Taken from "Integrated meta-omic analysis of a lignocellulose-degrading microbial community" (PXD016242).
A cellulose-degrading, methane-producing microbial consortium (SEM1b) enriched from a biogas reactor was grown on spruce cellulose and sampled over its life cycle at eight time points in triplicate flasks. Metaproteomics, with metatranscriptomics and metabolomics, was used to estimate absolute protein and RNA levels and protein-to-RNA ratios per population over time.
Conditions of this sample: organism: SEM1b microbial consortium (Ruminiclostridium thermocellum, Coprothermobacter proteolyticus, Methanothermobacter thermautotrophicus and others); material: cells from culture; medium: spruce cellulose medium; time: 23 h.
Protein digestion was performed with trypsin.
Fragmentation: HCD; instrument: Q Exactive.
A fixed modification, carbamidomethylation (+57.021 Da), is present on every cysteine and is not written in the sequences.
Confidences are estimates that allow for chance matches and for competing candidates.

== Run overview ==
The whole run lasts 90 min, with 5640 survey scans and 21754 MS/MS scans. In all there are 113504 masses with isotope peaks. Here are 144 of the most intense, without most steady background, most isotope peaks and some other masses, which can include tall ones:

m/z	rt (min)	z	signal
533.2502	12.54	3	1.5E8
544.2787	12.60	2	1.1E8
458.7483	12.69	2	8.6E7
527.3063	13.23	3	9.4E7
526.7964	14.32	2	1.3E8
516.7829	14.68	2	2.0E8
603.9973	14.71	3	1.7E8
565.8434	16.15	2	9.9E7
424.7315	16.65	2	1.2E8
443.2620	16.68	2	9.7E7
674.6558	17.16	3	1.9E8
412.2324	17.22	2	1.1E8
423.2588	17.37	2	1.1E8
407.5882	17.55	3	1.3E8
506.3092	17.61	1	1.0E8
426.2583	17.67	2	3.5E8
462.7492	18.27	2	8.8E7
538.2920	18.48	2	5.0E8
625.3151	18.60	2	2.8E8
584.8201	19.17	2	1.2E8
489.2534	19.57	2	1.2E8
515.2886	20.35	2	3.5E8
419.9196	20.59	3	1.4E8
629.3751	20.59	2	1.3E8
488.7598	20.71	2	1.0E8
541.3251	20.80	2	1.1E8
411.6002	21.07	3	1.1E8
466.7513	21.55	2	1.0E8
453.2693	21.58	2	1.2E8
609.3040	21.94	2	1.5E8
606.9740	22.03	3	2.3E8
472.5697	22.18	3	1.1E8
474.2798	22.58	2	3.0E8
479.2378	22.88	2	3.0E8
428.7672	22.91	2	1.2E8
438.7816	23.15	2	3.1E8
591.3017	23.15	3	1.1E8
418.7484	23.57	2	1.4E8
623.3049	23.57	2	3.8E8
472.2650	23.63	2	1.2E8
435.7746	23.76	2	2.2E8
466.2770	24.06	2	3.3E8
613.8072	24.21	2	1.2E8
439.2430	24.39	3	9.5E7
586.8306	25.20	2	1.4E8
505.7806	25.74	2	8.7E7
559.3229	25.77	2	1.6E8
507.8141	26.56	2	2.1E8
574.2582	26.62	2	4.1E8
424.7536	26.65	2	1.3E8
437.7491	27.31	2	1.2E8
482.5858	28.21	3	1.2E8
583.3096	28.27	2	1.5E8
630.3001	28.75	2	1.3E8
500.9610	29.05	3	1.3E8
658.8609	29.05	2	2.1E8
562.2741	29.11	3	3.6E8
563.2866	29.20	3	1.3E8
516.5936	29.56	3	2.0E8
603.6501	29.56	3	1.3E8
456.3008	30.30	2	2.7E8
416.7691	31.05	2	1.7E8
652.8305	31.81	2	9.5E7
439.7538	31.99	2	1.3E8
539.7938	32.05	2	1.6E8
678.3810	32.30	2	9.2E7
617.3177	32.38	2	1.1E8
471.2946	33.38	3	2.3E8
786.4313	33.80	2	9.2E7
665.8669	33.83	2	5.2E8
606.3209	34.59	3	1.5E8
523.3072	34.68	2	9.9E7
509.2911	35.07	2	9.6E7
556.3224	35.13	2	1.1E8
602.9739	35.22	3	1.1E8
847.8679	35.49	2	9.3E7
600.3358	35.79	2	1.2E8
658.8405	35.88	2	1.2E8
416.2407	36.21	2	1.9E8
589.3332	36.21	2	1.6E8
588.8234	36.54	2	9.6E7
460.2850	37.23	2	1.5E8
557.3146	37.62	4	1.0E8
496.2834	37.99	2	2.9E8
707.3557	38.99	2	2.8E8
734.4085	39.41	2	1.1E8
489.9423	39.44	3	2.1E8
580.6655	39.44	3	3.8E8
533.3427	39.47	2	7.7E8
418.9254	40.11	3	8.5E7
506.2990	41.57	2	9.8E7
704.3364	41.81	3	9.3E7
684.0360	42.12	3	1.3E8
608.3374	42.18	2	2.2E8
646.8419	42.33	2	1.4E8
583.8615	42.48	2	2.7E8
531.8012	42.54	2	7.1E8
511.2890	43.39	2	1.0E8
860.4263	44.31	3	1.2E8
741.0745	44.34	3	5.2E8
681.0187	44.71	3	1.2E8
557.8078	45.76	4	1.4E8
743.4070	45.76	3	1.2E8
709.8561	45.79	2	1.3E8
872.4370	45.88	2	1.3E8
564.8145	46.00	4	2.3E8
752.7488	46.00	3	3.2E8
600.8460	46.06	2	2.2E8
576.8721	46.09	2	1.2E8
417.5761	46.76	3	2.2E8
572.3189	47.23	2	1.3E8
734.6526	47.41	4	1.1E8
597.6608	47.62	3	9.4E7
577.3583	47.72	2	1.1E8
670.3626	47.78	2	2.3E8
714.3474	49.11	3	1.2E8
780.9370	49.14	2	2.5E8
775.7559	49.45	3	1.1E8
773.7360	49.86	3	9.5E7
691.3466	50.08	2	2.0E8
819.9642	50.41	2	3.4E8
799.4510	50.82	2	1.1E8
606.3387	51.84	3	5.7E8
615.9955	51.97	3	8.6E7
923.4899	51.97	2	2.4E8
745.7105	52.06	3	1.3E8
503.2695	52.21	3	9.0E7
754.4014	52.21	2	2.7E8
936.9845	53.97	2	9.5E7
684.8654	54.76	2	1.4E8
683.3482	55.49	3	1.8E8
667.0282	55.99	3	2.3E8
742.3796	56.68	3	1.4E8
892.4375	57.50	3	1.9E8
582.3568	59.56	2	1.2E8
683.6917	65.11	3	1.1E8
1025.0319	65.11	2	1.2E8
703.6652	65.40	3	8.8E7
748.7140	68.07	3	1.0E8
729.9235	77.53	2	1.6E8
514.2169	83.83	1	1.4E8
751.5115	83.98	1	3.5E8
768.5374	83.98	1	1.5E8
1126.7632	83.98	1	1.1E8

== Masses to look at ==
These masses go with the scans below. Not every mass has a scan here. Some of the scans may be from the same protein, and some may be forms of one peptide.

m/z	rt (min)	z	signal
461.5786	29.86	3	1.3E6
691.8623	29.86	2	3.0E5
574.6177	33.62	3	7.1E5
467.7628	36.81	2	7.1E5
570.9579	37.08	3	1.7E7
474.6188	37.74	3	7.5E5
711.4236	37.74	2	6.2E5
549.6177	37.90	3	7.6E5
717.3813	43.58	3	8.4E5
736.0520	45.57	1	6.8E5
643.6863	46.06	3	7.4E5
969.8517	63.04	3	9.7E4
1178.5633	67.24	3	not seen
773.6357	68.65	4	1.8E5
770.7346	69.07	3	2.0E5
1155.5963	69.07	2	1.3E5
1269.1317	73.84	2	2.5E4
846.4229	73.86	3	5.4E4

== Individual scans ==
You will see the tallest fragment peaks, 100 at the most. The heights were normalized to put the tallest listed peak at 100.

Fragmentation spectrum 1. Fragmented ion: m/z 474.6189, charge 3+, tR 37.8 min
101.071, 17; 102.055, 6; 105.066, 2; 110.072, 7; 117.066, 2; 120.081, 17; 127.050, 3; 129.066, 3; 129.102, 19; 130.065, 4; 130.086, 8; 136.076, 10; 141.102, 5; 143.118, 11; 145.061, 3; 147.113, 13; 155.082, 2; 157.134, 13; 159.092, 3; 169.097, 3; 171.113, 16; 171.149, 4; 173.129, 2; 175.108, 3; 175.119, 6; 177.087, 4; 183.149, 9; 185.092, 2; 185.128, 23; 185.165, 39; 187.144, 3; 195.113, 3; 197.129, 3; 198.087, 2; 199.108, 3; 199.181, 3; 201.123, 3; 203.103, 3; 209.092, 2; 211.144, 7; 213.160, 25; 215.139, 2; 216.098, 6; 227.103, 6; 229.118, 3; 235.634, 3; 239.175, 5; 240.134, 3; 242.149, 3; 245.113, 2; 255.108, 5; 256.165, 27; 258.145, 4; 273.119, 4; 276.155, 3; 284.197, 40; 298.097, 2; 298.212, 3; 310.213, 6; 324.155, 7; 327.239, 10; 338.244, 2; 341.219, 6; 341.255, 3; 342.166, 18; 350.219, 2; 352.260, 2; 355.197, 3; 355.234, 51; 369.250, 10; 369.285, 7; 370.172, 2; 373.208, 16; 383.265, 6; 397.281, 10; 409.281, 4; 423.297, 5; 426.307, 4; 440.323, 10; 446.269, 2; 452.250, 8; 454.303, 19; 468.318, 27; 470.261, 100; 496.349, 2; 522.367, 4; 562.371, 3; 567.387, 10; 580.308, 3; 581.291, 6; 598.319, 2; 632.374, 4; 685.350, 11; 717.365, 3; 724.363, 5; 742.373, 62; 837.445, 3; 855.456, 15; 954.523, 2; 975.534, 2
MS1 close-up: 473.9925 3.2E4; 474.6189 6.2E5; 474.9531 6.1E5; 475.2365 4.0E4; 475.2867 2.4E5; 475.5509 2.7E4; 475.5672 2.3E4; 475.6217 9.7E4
Peaks accounted for: 101.071 immonium Q | 102.055 immonium E | 117.066 int. GS-CO | 127.050 int. GS-H2O | 129.102 y1-H2O+ | 130.086 y1-NH3+ | 143.118 int. VA-CO | 145.061 int. GS | 147.113 y1+ | 157.134 int. AL-CO | 171.113 int. VA | 185.128 int. AL | 185.165 a2+ | 195.113 int. PP | 198.087 int. SQ-H2O | 199.108 int. PE-CO | 209.092 int. PE-H2O | 213.160 b2+ | 216.098 int. SQ | 227.103 int. PE | 235.634 y4++ | 255.108 int. GSQ-H2O | 256.165 int. ALA | 258.145 y2-H2O+ | 273.119 int. GSQ | 276.155 y2+ | 284.197 b3+ | 324.155 int. PPE | 341.219 int. AVIG | 355.197 y3-H2O+ | 355.234 int. VALA | 369.285 a4+ | 370.172 int. GSQP | 373.208 y3+ | 397.281 b4+ | 440.323 a5+ | 452.250 y4-H2O+ | 468.318 b5+ | 470.261 y4+ | 567.387 b6+ | 580.308 y5-H2O+ | 581.291 y5-NH3+ | 598.319 y5+ | 685.350 y6+ | 724.363 y7-H2O+ | 742.373 y7+ | 837.445 y8-H2O+ | 855.456 y8+ | 954.523 y9+
First choice: IVALAVIGSQPPEK (confidence 99%)
Protein: M18 family aminopeptidase (Cthe_0726, A3DDD2, Acetivibrio thermocellus)

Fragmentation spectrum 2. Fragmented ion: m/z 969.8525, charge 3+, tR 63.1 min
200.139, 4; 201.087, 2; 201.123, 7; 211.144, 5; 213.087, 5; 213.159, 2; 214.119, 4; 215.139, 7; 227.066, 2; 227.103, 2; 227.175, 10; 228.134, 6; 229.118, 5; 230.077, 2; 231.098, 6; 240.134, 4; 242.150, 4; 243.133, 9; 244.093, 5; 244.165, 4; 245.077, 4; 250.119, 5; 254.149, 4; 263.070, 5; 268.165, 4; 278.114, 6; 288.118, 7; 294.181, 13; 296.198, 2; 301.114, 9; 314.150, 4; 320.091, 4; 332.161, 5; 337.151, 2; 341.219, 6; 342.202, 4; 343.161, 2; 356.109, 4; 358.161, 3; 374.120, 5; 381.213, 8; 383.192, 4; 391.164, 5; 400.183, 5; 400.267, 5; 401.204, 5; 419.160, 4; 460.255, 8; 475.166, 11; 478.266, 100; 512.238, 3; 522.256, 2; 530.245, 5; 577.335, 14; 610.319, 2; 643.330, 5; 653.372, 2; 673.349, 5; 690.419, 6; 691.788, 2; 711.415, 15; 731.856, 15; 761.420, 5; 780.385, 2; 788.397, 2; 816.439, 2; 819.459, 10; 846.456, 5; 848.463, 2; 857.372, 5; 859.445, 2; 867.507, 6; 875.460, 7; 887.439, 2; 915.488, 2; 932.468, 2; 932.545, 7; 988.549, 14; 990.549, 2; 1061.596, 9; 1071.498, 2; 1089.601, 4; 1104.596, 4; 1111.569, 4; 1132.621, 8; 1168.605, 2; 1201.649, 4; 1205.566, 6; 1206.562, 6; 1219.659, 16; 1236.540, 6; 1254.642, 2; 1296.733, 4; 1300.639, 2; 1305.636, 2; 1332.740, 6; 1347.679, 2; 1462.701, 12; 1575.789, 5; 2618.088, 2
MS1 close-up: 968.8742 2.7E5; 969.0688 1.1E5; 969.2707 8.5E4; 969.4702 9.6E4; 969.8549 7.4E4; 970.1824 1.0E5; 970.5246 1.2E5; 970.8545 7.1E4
Peaks accounted for: 200.139 int. LN-CO | 201.087 int. AE | 201.123 int. LS | 213.087 int. TE-H2O | 213.159 int. LV | 215.139 int. IT | 227.066 int. ED-H2O | 227.175 b2+ | 228.134 int. LN | 229.118 int. DL | 231.098 int. TE | 243.133 int. EL | 244.093 int. NE | 245.077 int. ED | 250.119 int. YN-CO | 278.114 int. YN | 288.118 int. SAE | 294.181 y2+ | 314.150 int. PSF-H2O | 332.161 int. PSF | 341.219 b3+ | 342.202 int. DLL | 356.109 int. EED-H2O | 358.161 int. EDL | 374.120 int. EED | 381.213 y3+ | 401.204 int. LSAE | 460.255 y4-H2O+ | 475.166 int. TEED | 478.266 y4+ | 577.335 y5+ | 690.419 y6+ | 731.856 b12++ | 761.420 b6+ | 788.397 b13++ | 819.459 y7+ | 875.460 b7+ | 932.545 y8+ | 988.549 b8+ | 1061.596 y9+ | 1089.601 b9+ | 1132.621 y10+ | 1201.649 y11-H2O+ | 1219.659 y11+ | 1332.740 y12+ | 1347.679 b11+ | 1462.701 b12+ | 1575.789 b13+
First choice: LLNEKYNITEEDLLSAELELVPSFK (confidence 99%)
Protein: M18 family aminopeptidase (Cthe_0726, A3DDD2, Acetivibrio thermocellus)

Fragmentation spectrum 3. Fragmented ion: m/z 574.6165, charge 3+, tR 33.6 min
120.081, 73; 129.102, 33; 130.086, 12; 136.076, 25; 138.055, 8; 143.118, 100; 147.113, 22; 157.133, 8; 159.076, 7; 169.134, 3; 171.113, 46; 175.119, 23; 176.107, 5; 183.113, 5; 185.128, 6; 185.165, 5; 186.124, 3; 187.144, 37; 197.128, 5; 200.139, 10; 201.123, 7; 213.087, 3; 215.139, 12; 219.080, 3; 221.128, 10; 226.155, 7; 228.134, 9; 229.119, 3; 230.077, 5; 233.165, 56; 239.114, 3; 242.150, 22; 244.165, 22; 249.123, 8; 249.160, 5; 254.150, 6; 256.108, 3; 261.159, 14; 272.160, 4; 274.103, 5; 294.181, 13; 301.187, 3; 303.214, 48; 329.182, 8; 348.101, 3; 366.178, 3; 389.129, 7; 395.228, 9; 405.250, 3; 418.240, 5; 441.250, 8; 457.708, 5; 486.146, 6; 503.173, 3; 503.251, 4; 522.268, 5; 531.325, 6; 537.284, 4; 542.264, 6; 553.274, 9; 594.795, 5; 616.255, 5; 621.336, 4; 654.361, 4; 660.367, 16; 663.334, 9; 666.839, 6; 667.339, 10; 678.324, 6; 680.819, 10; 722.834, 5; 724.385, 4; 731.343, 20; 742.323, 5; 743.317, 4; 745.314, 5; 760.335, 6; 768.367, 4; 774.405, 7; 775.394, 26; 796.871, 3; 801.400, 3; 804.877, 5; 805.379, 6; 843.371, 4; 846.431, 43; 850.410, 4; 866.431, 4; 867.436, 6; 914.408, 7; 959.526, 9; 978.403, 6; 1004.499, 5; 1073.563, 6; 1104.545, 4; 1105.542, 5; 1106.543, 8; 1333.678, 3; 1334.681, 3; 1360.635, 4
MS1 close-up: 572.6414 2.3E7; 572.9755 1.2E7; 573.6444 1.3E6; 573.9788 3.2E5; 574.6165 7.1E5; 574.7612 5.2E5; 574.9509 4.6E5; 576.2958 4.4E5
Peaks accounted for: 120.081 immonium F | 175.119 y1+ | 233.165 a2+ | 261.159 b2+ | 274.103 int. TGD | 303.214 y2+ | 389.129 int. TGDD | 418.240 y3+ | 531.325 y4+ | 537.284 y9++ | 594.795 y10++ | 660.367 y5+ | 680.819 y12++ | 722.834 y13-NH3++ | 731.343 y13++ | 745.314 b7-H2O+ | 775.394 y6+ | 804.877 y14++ | 805.379 y14++ isotope | 846.431 y7+ | 1073.563 y9+ | 1360.635 y12+
First choice: IFTGDDNLADELDKR (confidence 99%)
Protein: Methyl-coenzyme M reductase II subunit alpha (mrtA, P21110, Methanothermobacter thermautotrophicus)

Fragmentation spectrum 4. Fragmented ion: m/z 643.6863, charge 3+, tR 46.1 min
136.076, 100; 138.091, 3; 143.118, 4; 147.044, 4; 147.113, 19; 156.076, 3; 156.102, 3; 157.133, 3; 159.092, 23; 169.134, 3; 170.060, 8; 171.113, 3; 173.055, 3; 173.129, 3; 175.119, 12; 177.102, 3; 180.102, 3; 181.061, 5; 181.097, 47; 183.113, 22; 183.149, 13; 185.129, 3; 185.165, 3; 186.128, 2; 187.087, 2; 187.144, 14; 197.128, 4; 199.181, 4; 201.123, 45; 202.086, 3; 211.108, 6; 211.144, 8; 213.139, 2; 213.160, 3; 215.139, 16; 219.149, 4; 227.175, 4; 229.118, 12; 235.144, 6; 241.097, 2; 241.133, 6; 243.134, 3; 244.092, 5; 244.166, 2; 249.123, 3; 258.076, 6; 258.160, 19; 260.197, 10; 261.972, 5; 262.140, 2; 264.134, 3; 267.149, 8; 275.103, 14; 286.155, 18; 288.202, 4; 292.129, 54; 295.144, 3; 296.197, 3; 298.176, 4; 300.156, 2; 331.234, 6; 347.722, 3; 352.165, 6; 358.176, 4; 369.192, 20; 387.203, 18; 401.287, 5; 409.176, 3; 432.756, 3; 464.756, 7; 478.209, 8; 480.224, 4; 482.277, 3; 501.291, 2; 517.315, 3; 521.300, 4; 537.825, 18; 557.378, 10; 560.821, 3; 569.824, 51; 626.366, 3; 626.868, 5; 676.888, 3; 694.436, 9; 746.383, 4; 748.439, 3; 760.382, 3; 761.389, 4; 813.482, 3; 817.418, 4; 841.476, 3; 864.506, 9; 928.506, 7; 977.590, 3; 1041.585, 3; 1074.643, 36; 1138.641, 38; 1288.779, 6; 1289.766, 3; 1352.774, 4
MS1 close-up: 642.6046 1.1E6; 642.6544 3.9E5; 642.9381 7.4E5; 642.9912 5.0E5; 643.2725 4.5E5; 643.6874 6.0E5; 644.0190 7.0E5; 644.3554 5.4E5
Peaks accounted for: 136.076 immonium Y | 159.092 immonium W | 175.119 y1+ | 264.134 a2+ | 275.103 b2-NH3+ | 288.202 y2+ | 292.129 b2+ | 298.176 int. PLS | 347.722 y6++ | 369.192 int. WVT-H2O | 387.203 int. WVT | 401.287 y3+ | 432.756 y8-CH4SO++ | 464.756 y8++ | 478.209 b3+ | 521.300 y9++ | 537.825 y10-CH4SO++ | 557.378 y5+ | 560.821 y10-H2O++ | 569.824 y10++ | 626.366 y11++ | 626.868 y11++ isotope | 676.888 y12++ | 694.436 y6+ | 841.476 y7+ | 864.506 y8-CH4SO+ | 928.506 y8+ | 977.590 y9-CH4SO+ | 1041.585 y9+ | 1074.643 y10-CH4SO+ | 1138.641 y10+ | 1288.779 y12-CH4SO+ | 1352.774 y12+
First choice: YQWVTIPLSM[+15.9949]HGVIIR (confidence 99%)
Protein: M18 family aminopeptidase (Cthe_0726, A3DDD2, Acetivibrio thermocellus)

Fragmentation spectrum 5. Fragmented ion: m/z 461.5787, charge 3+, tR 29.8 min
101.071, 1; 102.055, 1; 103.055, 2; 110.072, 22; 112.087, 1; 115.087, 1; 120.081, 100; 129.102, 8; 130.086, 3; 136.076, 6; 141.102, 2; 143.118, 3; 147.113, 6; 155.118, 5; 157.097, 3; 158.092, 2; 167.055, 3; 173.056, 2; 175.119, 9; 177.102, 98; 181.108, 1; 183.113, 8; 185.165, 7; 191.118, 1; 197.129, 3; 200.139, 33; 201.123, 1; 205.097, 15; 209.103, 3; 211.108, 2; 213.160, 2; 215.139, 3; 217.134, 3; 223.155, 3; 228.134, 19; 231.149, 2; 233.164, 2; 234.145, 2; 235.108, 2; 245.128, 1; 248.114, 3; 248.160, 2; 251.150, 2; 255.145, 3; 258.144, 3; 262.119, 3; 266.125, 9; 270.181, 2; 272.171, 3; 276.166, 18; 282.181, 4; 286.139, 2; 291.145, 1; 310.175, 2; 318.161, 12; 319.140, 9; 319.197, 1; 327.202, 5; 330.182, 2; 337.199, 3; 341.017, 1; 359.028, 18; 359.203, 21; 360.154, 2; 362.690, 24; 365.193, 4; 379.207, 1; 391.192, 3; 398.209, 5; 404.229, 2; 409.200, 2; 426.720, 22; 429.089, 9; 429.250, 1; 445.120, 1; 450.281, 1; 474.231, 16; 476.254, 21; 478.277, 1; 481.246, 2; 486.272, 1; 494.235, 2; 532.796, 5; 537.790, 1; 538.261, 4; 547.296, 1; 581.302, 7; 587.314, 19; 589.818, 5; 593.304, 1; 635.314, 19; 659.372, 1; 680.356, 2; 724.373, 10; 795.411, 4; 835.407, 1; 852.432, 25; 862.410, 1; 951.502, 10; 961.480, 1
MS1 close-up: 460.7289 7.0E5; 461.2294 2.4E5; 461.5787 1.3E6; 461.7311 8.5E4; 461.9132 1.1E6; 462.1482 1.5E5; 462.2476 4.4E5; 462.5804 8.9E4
Peaks accounted for: 110.072 immonium H | 112.087 immonium R-NH3 | 120.081 immonium F | 129.102 int. VG-CO | 157.097 int. VG | 158.092 y1-NH3+ | 175.119 y1+ | 177.102 a2+ | 181.108 int. AH-CO | 185.165 int. LV-CO | 200.139 int. NL-CO | 205.097 b2+ | 209.103 int. AH | 213.160 int. LV | 223.155 int. HI-CO | 228.134 int. NL | 251.150 int. HI | 255.145 y2-NH3+ | 262.119 int. FN | 266.125 int. GAH | 270.181 int. LVG | 272.171 y2+ | 291.145 a3+ | 319.140 b3+ | 327.202 int. NLV | 359.203 y3+ | 362.690 y6++ | 365.193 int. VGAH | 379.207 int. GAHI | 398.209 y7++ | 426.720 y8++ | 474.231 y4+ | 476.254 y9++ | 532.796 y10++ | 581.302 y11-NH3++ | 587.314 y5+ | 589.818 y11++ | 724.373 y6+ | 795.411 y7+ | 835.407 y8-NH3+ | 852.432 y8+ | 951.502 y9+
First choice: GFNLVGAHIDSPR (confidence 99%)
Protein: M18 family aminopeptidase (Cthe_0726, A3DDD2, Acetivibrio thermocellus)

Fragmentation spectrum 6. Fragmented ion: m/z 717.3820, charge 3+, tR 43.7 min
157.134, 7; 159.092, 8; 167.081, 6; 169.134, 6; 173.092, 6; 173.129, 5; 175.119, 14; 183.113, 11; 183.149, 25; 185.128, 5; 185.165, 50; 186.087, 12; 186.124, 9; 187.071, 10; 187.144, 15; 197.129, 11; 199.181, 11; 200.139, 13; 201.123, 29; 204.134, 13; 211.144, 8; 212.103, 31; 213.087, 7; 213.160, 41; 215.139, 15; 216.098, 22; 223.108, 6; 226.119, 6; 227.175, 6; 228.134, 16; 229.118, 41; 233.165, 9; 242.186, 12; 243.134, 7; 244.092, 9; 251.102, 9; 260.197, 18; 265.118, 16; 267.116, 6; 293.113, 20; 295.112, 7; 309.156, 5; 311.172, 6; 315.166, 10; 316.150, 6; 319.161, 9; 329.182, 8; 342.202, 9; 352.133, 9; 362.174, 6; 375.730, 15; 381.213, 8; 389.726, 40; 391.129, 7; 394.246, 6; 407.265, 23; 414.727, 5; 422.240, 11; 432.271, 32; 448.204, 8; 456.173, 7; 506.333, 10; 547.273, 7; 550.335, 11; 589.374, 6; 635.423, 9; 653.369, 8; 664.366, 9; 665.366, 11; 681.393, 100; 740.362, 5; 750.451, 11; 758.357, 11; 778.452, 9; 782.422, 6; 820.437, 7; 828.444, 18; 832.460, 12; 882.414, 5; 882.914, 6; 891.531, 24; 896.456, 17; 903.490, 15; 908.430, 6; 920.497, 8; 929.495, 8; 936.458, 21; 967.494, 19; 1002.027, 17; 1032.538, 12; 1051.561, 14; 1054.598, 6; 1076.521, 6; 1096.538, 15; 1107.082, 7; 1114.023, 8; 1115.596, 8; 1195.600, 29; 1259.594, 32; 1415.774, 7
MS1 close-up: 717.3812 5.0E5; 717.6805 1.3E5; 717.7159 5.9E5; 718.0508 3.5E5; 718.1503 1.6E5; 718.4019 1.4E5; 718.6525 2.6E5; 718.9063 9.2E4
Peaks accounted for: 201.123 a2+ | 204.134 y3++ | 229.118 b2+ | 242.186 y2-H2O+ | 260.197 y2+ | 309.156 int. PNP | 342.202 b3+ | 381.213 b7-NH3++ | 389.726 b7++ | 391.129 int. NEM[+15.9949] | 407.265 y3+ | 422.240 int. PNPI | 506.333 y4+ | 589.374 y5-CH4SO+ | 653.369 y5+ | 664.366 b6-NH3+ | 681.393 b6+ | 750.451 a7+ | 778.452 b7+ | 832.460 y7-CH4SO+ | 891.531 b8+ | 896.456 y7+ | 903.490 y8-CH4SO+ | 967.494 y8+ | 1032.538 y9-CH4SO+ | 1054.598 b9+ | 1096.538 y9+ | 1195.600 y10-CH4SO+ | 1259.594 y10+
First choice: IDLKPNPIYEANEM[+15.9949]VFLK (confidence 99%)
Protein: M18 family aminopeptidase (Cthe_0726, A3DDD2, Acetivibrio thermocellus)
Another precursor seems to contribute: VLITNVQVYTVSHGVIDKGSVLVEDGK/4 at m/z 718.15, with 213.160 b2+ | 319.161 y3+ | 448.204 y4+ | 547.273 y5+ | 1415.774 y14+

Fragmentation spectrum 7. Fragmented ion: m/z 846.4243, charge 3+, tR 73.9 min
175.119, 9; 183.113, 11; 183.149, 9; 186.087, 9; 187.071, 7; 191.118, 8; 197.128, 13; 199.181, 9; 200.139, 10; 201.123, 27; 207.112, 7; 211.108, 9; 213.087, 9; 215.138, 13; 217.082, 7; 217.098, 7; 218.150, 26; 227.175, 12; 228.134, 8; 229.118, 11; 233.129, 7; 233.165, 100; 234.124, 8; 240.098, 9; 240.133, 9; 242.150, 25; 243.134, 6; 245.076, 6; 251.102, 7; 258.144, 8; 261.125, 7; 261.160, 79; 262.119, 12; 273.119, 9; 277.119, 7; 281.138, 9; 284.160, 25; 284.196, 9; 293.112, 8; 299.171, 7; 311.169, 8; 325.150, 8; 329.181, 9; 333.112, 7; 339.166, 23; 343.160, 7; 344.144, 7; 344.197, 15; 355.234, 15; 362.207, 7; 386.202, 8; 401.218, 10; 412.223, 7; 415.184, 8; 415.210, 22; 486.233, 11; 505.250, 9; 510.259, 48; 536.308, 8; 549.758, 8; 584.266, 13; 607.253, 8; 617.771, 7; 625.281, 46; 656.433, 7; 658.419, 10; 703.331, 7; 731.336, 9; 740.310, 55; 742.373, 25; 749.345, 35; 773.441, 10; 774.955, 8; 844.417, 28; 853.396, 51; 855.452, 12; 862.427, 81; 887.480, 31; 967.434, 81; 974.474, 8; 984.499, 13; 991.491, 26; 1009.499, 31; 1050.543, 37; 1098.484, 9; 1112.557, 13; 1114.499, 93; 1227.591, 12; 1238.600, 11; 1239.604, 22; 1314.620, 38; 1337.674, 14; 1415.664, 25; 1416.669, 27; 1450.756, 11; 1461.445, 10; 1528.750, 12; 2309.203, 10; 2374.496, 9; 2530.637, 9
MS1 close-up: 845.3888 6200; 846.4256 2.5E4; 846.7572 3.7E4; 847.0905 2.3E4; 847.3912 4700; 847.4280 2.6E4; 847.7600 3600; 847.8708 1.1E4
Peaks accounted for: 186.087 int. GQ | 197.128 int. IT-H2O | 200.139 y2-H2O+ | 201.123 y2-NH3+ | 215.138 int. IT | 217.082 int. TD | 218.150 y2+ | 228.134 int. NL | 229.118 int. LD | 233.165 a2+ | 234.124 int. FN-CO | 242.150 int. QI | 261.160 b2+ | 262.119 int. FN | 273.119 int. SGQ | 293.112 int. YE | 299.171 int. GQI | 329.181 y3-H2O+ | 343.160 int. NLD | 344.144 int. LDD | 344.197 b3-H2O+ | 362.207 b3+ | 386.202 int. SGQI | 510.259 y4+ | 625.281 y5+ | 731.336 b7-H2O+ | 740.310 y6+ | 749.345 b7+ | 844.417 b8-H2O+ | 853.396 y7+ | 862.427 b8+ | 967.434 y8+ | 991.491 b9-H2O+ | 1009.499 b9+ | 1114.499 y9+ | 1227.591 y10+ | 1314.620 y11+ | 1415.664 y12+ | 1416.669 y12+ isotope | 1528.750 y13+
First choice: IFTDSGQIFITSIFNLDDYEAK (confidence 99%)
Protein: sulfate adenylyltransferase (Cthe_2537, A3DIG0, Acetivibrio thermocellus)

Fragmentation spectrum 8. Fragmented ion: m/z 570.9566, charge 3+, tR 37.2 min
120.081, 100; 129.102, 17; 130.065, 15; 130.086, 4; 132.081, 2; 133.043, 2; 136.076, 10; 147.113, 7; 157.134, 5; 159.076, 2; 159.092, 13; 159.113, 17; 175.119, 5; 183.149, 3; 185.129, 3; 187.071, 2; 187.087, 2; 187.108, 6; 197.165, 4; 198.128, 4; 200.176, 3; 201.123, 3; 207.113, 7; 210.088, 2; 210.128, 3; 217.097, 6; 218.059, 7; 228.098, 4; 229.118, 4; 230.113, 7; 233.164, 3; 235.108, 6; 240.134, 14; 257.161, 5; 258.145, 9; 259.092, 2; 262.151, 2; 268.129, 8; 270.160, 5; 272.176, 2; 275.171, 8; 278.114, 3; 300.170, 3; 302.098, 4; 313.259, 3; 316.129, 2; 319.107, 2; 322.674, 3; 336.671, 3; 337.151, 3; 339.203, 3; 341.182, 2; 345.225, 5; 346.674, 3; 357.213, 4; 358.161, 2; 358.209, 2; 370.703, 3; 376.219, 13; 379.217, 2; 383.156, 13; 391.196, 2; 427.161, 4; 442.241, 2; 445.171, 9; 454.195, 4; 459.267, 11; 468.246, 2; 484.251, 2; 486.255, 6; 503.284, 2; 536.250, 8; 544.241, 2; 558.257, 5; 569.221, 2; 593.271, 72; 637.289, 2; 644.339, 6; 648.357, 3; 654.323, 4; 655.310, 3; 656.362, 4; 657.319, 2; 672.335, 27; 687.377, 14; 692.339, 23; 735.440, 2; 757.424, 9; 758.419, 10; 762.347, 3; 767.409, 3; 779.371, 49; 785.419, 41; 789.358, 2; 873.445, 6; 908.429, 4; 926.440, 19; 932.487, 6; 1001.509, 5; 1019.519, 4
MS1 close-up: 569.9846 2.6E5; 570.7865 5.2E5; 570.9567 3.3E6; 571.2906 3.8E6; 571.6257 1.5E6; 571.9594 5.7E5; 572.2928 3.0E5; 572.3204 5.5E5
Peaks accounted for: no ion series assigned
First choice: no reliable match

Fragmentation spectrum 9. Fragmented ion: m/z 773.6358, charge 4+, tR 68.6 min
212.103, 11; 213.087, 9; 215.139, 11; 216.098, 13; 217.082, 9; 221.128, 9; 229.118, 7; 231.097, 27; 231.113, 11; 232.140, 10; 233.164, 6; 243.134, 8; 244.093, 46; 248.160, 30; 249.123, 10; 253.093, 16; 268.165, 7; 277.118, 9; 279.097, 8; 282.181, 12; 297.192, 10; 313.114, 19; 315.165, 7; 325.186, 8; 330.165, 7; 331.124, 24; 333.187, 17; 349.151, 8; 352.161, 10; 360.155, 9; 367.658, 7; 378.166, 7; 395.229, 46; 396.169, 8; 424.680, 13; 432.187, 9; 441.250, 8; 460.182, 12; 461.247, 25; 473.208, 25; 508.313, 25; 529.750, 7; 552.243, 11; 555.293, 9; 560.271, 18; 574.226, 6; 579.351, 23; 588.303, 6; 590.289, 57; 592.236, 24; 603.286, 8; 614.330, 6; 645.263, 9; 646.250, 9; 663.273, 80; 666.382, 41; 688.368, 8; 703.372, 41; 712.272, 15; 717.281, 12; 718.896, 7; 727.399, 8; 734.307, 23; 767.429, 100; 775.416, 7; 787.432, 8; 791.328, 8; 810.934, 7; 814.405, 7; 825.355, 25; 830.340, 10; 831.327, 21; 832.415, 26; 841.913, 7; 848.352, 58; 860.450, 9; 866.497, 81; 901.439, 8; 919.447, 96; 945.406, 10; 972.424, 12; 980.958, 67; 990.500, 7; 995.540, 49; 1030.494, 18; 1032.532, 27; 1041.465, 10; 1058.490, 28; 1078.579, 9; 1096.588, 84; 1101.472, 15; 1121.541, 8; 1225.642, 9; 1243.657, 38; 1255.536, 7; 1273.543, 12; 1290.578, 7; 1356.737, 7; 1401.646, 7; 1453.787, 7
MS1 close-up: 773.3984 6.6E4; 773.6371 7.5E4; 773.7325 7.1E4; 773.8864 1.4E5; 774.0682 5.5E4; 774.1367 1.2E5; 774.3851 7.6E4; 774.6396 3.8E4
Peaks accounted for: 212.103 b4++ | 232.140 y2+ | 253.093 b2+ | 282.181 int. PIA | 297.192 int. AKP | 330.165 int. ISE | 333.187 y3+ | 352.161 b3+ | 360.155 int. FET-H2O | 378.166 int. FET | 460.182 int. VAEC | 461.247 y4+ | 552.243 b5+ | 560.271 int. PIAYD | 590.289 y5+ | 703.372 y6+ | 712.272 b6+ | 814.405 y7-H2O+ | 825.355 b7+ | 832.415 y7+ | 841.913 b15++ | 901.439 y8-H2O+ | 919.447 y8+ | 972.424 b8+ | 980.958 b17++ | 1030.494 b18++ | 1032.532 y9+ | 1101.472 b9+ | 1121.541 b20-H2O++ | 1255.536 b11-H2O+ | 1273.543 b11+ | 1401.646 b12+
First choice: HDVAECIFETAKPIAYDVISEIEQTGR (confidence 99%)
Protein: sulfate adenylyltransferase (Cthe_2537, A3DIG0, Acetivibrio thermocellus)

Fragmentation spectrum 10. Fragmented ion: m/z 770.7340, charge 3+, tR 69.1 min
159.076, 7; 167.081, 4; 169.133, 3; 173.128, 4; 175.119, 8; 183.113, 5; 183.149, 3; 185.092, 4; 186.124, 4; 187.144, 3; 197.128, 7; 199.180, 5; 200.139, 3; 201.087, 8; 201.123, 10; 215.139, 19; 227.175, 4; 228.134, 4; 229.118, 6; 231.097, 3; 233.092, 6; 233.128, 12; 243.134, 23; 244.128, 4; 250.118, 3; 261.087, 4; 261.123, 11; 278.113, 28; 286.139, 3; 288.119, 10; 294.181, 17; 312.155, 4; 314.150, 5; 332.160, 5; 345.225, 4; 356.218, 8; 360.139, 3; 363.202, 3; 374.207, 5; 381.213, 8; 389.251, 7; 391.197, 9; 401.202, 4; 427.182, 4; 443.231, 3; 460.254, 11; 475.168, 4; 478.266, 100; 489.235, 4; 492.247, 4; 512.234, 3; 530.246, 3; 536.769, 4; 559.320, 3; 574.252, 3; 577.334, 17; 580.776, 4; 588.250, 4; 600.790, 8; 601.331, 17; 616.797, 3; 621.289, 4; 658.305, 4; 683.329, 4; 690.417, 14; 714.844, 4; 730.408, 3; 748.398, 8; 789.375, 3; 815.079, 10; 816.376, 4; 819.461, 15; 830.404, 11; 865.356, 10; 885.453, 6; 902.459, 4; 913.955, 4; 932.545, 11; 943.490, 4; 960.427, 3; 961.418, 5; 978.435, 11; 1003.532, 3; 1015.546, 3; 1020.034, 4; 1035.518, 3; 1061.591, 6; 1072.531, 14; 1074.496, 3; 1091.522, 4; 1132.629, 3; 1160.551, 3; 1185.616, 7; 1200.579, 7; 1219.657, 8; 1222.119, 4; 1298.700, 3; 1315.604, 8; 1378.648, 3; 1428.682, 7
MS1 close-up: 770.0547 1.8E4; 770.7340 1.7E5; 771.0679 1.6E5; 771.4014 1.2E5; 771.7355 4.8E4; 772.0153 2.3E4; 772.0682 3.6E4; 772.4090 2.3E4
Compared with scan 2, this peptide measures about 597.36 Da lighter. Recurring here: scan 2's y4+, y5+, y6+, y7+, y8+, y9+, y10+ and y11+. Moved by the same mass: scan 2's b7+ to 278.113 (b2+ here), b8+ to 391.197 (b3+ here), b9+ to 492.247 (b4+ here), b12+ to 865.356 (b7+ here), b13+ to 978.435 (b8+ here).
Peaks accounted for: 159.076 int. SA | 167.081 int. PS-H2O | 169.133 int. VP-CO | 173.128 int. LS-CO | 183.113 int. LS-H2O | 185.092 int. PS | 187.144 int. IT-CO | 197.128 int. VP | 199.180 int. LL-CO | 200.139 int. NI-CO | 201.087 int. AE | 201.123 int. LS | 215.139 int. IT | 227.175 int. LL | 228.134 int. NI | 229.118 int. DL | 231.097 int. TE | 243.134 int. EL | 250.118 a2+ | 261.087 b2-NH3+ | 278.113 b2+ | 288.119 int. SAE | 294.181 y2+ | 314.150 int. PSF-H2O | 332.160 int. PSF | 356.218 int. LEL | 360.139 int. TEE | 363.202 a3+ | 381.213 y3+ | 391.197 b3+ | 401.202 int. LSAE | 460.254 y4-H2O+ | 475.168 int. TEED | 478.266 y4+ | 492.247 b4+ | 559.320 y5-H2O+ | 577.334 y5+ | 601.331 y11-H2O++ | 621.289 b5+ | 690.417 y6+ | 819.461 y7+ | 865.356 b7+ | 932.545 y8+ | 960.427 b8-H2O+ | 961.418 b8-NH3+ | 978.435 b8+ | 1061.591 y9+ | 1074.496 b9-NH3+ | 1091.522 b9+ | 1132.629 y10+ | 1160.551 b10-H2O+ | 1219.657 y11+ | 1378.648 b12+
First choice: YNITEEDLLSAELELVPSFK (confidence 99%)
Protein: M18 family aminopeptidase (Cthe_0726, A3DDD2, Acetivibrio thermocellus)

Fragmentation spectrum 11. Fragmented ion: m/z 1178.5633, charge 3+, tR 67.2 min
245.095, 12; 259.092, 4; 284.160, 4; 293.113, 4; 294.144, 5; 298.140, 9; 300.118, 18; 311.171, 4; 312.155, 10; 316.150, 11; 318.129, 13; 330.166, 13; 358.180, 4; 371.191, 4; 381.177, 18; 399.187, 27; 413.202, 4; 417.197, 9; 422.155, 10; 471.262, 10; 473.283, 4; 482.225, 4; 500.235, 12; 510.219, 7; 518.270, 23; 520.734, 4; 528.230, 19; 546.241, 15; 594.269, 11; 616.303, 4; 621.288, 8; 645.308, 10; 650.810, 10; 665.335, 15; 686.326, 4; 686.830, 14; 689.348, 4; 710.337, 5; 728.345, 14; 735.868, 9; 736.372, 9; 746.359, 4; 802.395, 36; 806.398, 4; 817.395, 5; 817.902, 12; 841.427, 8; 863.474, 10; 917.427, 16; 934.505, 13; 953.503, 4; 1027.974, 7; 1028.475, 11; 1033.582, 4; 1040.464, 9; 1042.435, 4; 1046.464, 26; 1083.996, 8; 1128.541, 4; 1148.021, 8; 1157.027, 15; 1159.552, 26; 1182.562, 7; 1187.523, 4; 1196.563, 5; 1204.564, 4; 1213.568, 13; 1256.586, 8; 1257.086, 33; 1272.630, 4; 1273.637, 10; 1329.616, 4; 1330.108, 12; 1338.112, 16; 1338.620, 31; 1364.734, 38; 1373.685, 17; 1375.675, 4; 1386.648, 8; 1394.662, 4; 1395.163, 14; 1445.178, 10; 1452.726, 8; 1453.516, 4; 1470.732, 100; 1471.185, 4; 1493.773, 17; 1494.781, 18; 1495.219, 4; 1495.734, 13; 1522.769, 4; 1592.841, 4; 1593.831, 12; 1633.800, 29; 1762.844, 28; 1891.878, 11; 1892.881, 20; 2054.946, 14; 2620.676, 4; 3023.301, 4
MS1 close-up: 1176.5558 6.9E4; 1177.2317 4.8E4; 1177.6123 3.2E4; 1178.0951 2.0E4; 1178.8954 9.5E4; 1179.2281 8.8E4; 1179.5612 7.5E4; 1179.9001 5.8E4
Peaks accounted for: 259.092 int. EE | 293.113 int. YE | 298.140 b3-H2O+ | 300.118 int. STE-H2O | 312.155 int. TEV-H2O | 316.150 b3+ | 318.129 int. STE | 330.166 int. TEV | 371.191 int. LEQ | 399.187 b4-H2O+ | 417.197 b4+ | 422.155 int. YEE | 518.270 y5+ | 528.230 b5-H2O+ | 546.241 b5+ | 645.308 b6+ | 665.335 y6+ | 728.345 b7-H2O+ | 735.868 y13++ | 736.372 y13++ isotope | 746.359 b7+ | 802.395 y7+ | 817.395 y14++ | 841.427 b8-H2O+ | 917.427 y8+ | 1027.974 y17++ | 1028.475 y17++ isotope | 1046.464 y9+ | 1148.021 y19-NH3++ | 1159.552 y10+ | 1204.564 y20-NH3++ | 1256.586 y21++ | 1272.630 y11+ | 1329.616 y22-NH3++ | 1330.108 y22-NH3++ isotope | 1338.112 y22++ | 1338.620 y22++ isotope | 1373.685 y12+ | 1394.662 y23++ | 1445.178 y24++ | 1452.726 y13-H2O+ | 1470.732 y13+ | 1633.800 y14+ | 1762.844 y15+ | 1891.878 y16+ | 1892.881 y16+ isotope | 2054.946 y17+
First choice: DISTEVTLYSLEQYEEYPTLLEDHFGGSQR[+14.0157] (confidence 85%)
Protein: Methyl-coenzyme M reductase II subunit alpha (mrtA, P21110, Methanothermobacter thermautotrophicus)

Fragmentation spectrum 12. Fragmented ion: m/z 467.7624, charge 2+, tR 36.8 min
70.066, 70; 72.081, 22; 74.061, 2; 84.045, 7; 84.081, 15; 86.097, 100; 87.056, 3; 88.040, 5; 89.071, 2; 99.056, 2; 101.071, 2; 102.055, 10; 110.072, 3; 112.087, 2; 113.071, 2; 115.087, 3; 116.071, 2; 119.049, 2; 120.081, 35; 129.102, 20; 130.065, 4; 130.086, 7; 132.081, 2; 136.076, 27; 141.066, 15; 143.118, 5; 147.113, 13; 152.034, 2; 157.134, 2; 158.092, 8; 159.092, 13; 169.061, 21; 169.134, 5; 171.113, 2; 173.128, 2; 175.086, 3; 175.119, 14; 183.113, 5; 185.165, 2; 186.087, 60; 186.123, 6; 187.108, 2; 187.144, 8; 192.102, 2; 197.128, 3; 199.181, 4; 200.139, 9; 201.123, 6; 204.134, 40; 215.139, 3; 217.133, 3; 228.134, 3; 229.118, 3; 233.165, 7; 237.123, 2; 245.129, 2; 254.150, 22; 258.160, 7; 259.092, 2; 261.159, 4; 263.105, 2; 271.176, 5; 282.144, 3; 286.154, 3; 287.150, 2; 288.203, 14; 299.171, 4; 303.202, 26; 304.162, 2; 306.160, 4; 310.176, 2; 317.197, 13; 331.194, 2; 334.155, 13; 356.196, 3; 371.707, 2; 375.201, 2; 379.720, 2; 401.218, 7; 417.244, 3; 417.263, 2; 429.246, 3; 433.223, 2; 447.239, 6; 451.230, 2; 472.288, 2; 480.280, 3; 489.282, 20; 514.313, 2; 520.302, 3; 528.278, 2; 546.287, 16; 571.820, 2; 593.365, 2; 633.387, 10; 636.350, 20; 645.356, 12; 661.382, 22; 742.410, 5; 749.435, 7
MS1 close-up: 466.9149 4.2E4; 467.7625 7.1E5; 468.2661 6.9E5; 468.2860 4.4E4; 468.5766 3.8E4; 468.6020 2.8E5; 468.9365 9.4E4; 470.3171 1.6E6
Peaks accounted for: 72.081 immonium V | 84.081 immonium K-NH3 | 86.097 immonium L/I | 87.056 immonium N | 120.081 immonium F | 129.102 y1-H2O+ | 130.086 y1-NH3+ | 147.113 y1+ | 158.092 a2+ | 159.092 immonium W | 169.061 b2-NH3+ | 186.087 b2+ | 186.123 y2-H2O+ | 187.108 y2-NH3+ | 200.139 int. NI-CO | 204.134 y2+ | 228.134 int. NI | 258.160 int. WV-CO | 271.176 a3+ | 282.144 b3-NH3+ | 286.154 int. WV | 299.171 b3+ | 303.202 y3+ | 306.160 int. FW-CO | 334.155 int. FW | 375.201 int. NIF | 433.223 int. FWV | 447.239 int. IFW | 489.282 y4+ | 636.350 y5+ | 749.435 y6+
First choice: ANIFWVGK (confidence 99%)
Protein: sulfate adenylyltransferase (Cthe_2537, A3DIG0, Acetivibrio thermocellus)
Another precursor seems to contribute: LFRPFPVEEIR/3 at m/z 468.27, with 175.119 y1+ | 261.159 b2+ | 288.203 y2+ | 417.244 y3+ | 417.263 b3+ | 514.313 b4+ | 546.287 y4+ | 645.356 y5+ | 661.382 b5+ | 742.410 y6+

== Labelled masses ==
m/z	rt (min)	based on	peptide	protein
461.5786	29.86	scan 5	GFNLVGAHIDSPR	M18 family aminopeptidase (A3DDD2)
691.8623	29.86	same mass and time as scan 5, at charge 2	GFNLVGAHIDSPR	M18 family aminopeptidase (A3DDD2)
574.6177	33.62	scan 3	IFTGDDNLADELDKR	mrtA
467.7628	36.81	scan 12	ANIFWVGK	sulfate adenylyltransferase (A3DIG0)
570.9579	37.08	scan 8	unknown	-
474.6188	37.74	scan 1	IVALAVIGSQPPEK	M18 family aminopeptidase (A3DDD2)
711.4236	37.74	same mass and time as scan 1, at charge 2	IVALAVIGSQPPEK	M18 family aminopeptidase (A3DDD2)
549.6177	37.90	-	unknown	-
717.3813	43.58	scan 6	IDLKPNPIYEANEM[+15.9949]VFLK	M18 family aminopeptidase (A3DDD2)
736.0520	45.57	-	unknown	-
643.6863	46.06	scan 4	YQWVTIPLSM[+15.9949]HGVIIR	M18 family aminopeptidase (A3DDD2)
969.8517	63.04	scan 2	LLNEKYNITEEDLLSAELELVPSFK	M18 family aminopeptidase (A3DDD2)
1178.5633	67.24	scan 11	DISTEVTLYSLEQYEEYPTLLEDHFGGSQR[+14.0157]	mrtA
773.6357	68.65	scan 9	HDVAECIFETAKPIAYDVISEIEQTGR	sulfate adenylyltransferase (A3DIG0)
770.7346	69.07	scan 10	YNITEEDLLSAELELVPSFK	M18 family aminopeptidase (A3DDD2)
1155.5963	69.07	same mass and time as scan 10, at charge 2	YNITEEDLLSAELELVPSFK	M18 family aminopeptidase (A3DDD2)
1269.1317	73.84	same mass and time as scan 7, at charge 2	IFTDSGQIFITSIFNLDDYEAK	sulfate adenylyltransferase (A3DIG0)
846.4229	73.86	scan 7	IFTDSGQIFITSIFNLDDYEAK	sulfate adenylyltransferase (A3DIG0)

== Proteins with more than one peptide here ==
- Scans 1, 2, 4, 5, 6 and 10: 6 peptides of M18 family aminopeptidase (Cthe_0726, A3DDD2, Acetivibrio thermocellus). These scans cover residues 116-160, 170-185 and 256-280 of its 500 residues.
- Scans 3 and 11: 2 peptides of Methyl-coenzyme M reductase II subunit alpha (mrtA, P21110, Methanothermobacter thermautotrophicus). These scans cover residues 168-182 and 374-403 of its 553 residues.
- Scans 7, 9 and 12: 3 peptides of sulfate adenylyltransferase (Cthe_2537, A3DIG0, Acetivibrio thermocellus). These scans cover residues 319-326, 372-398 and 523-544 of its 599 residues.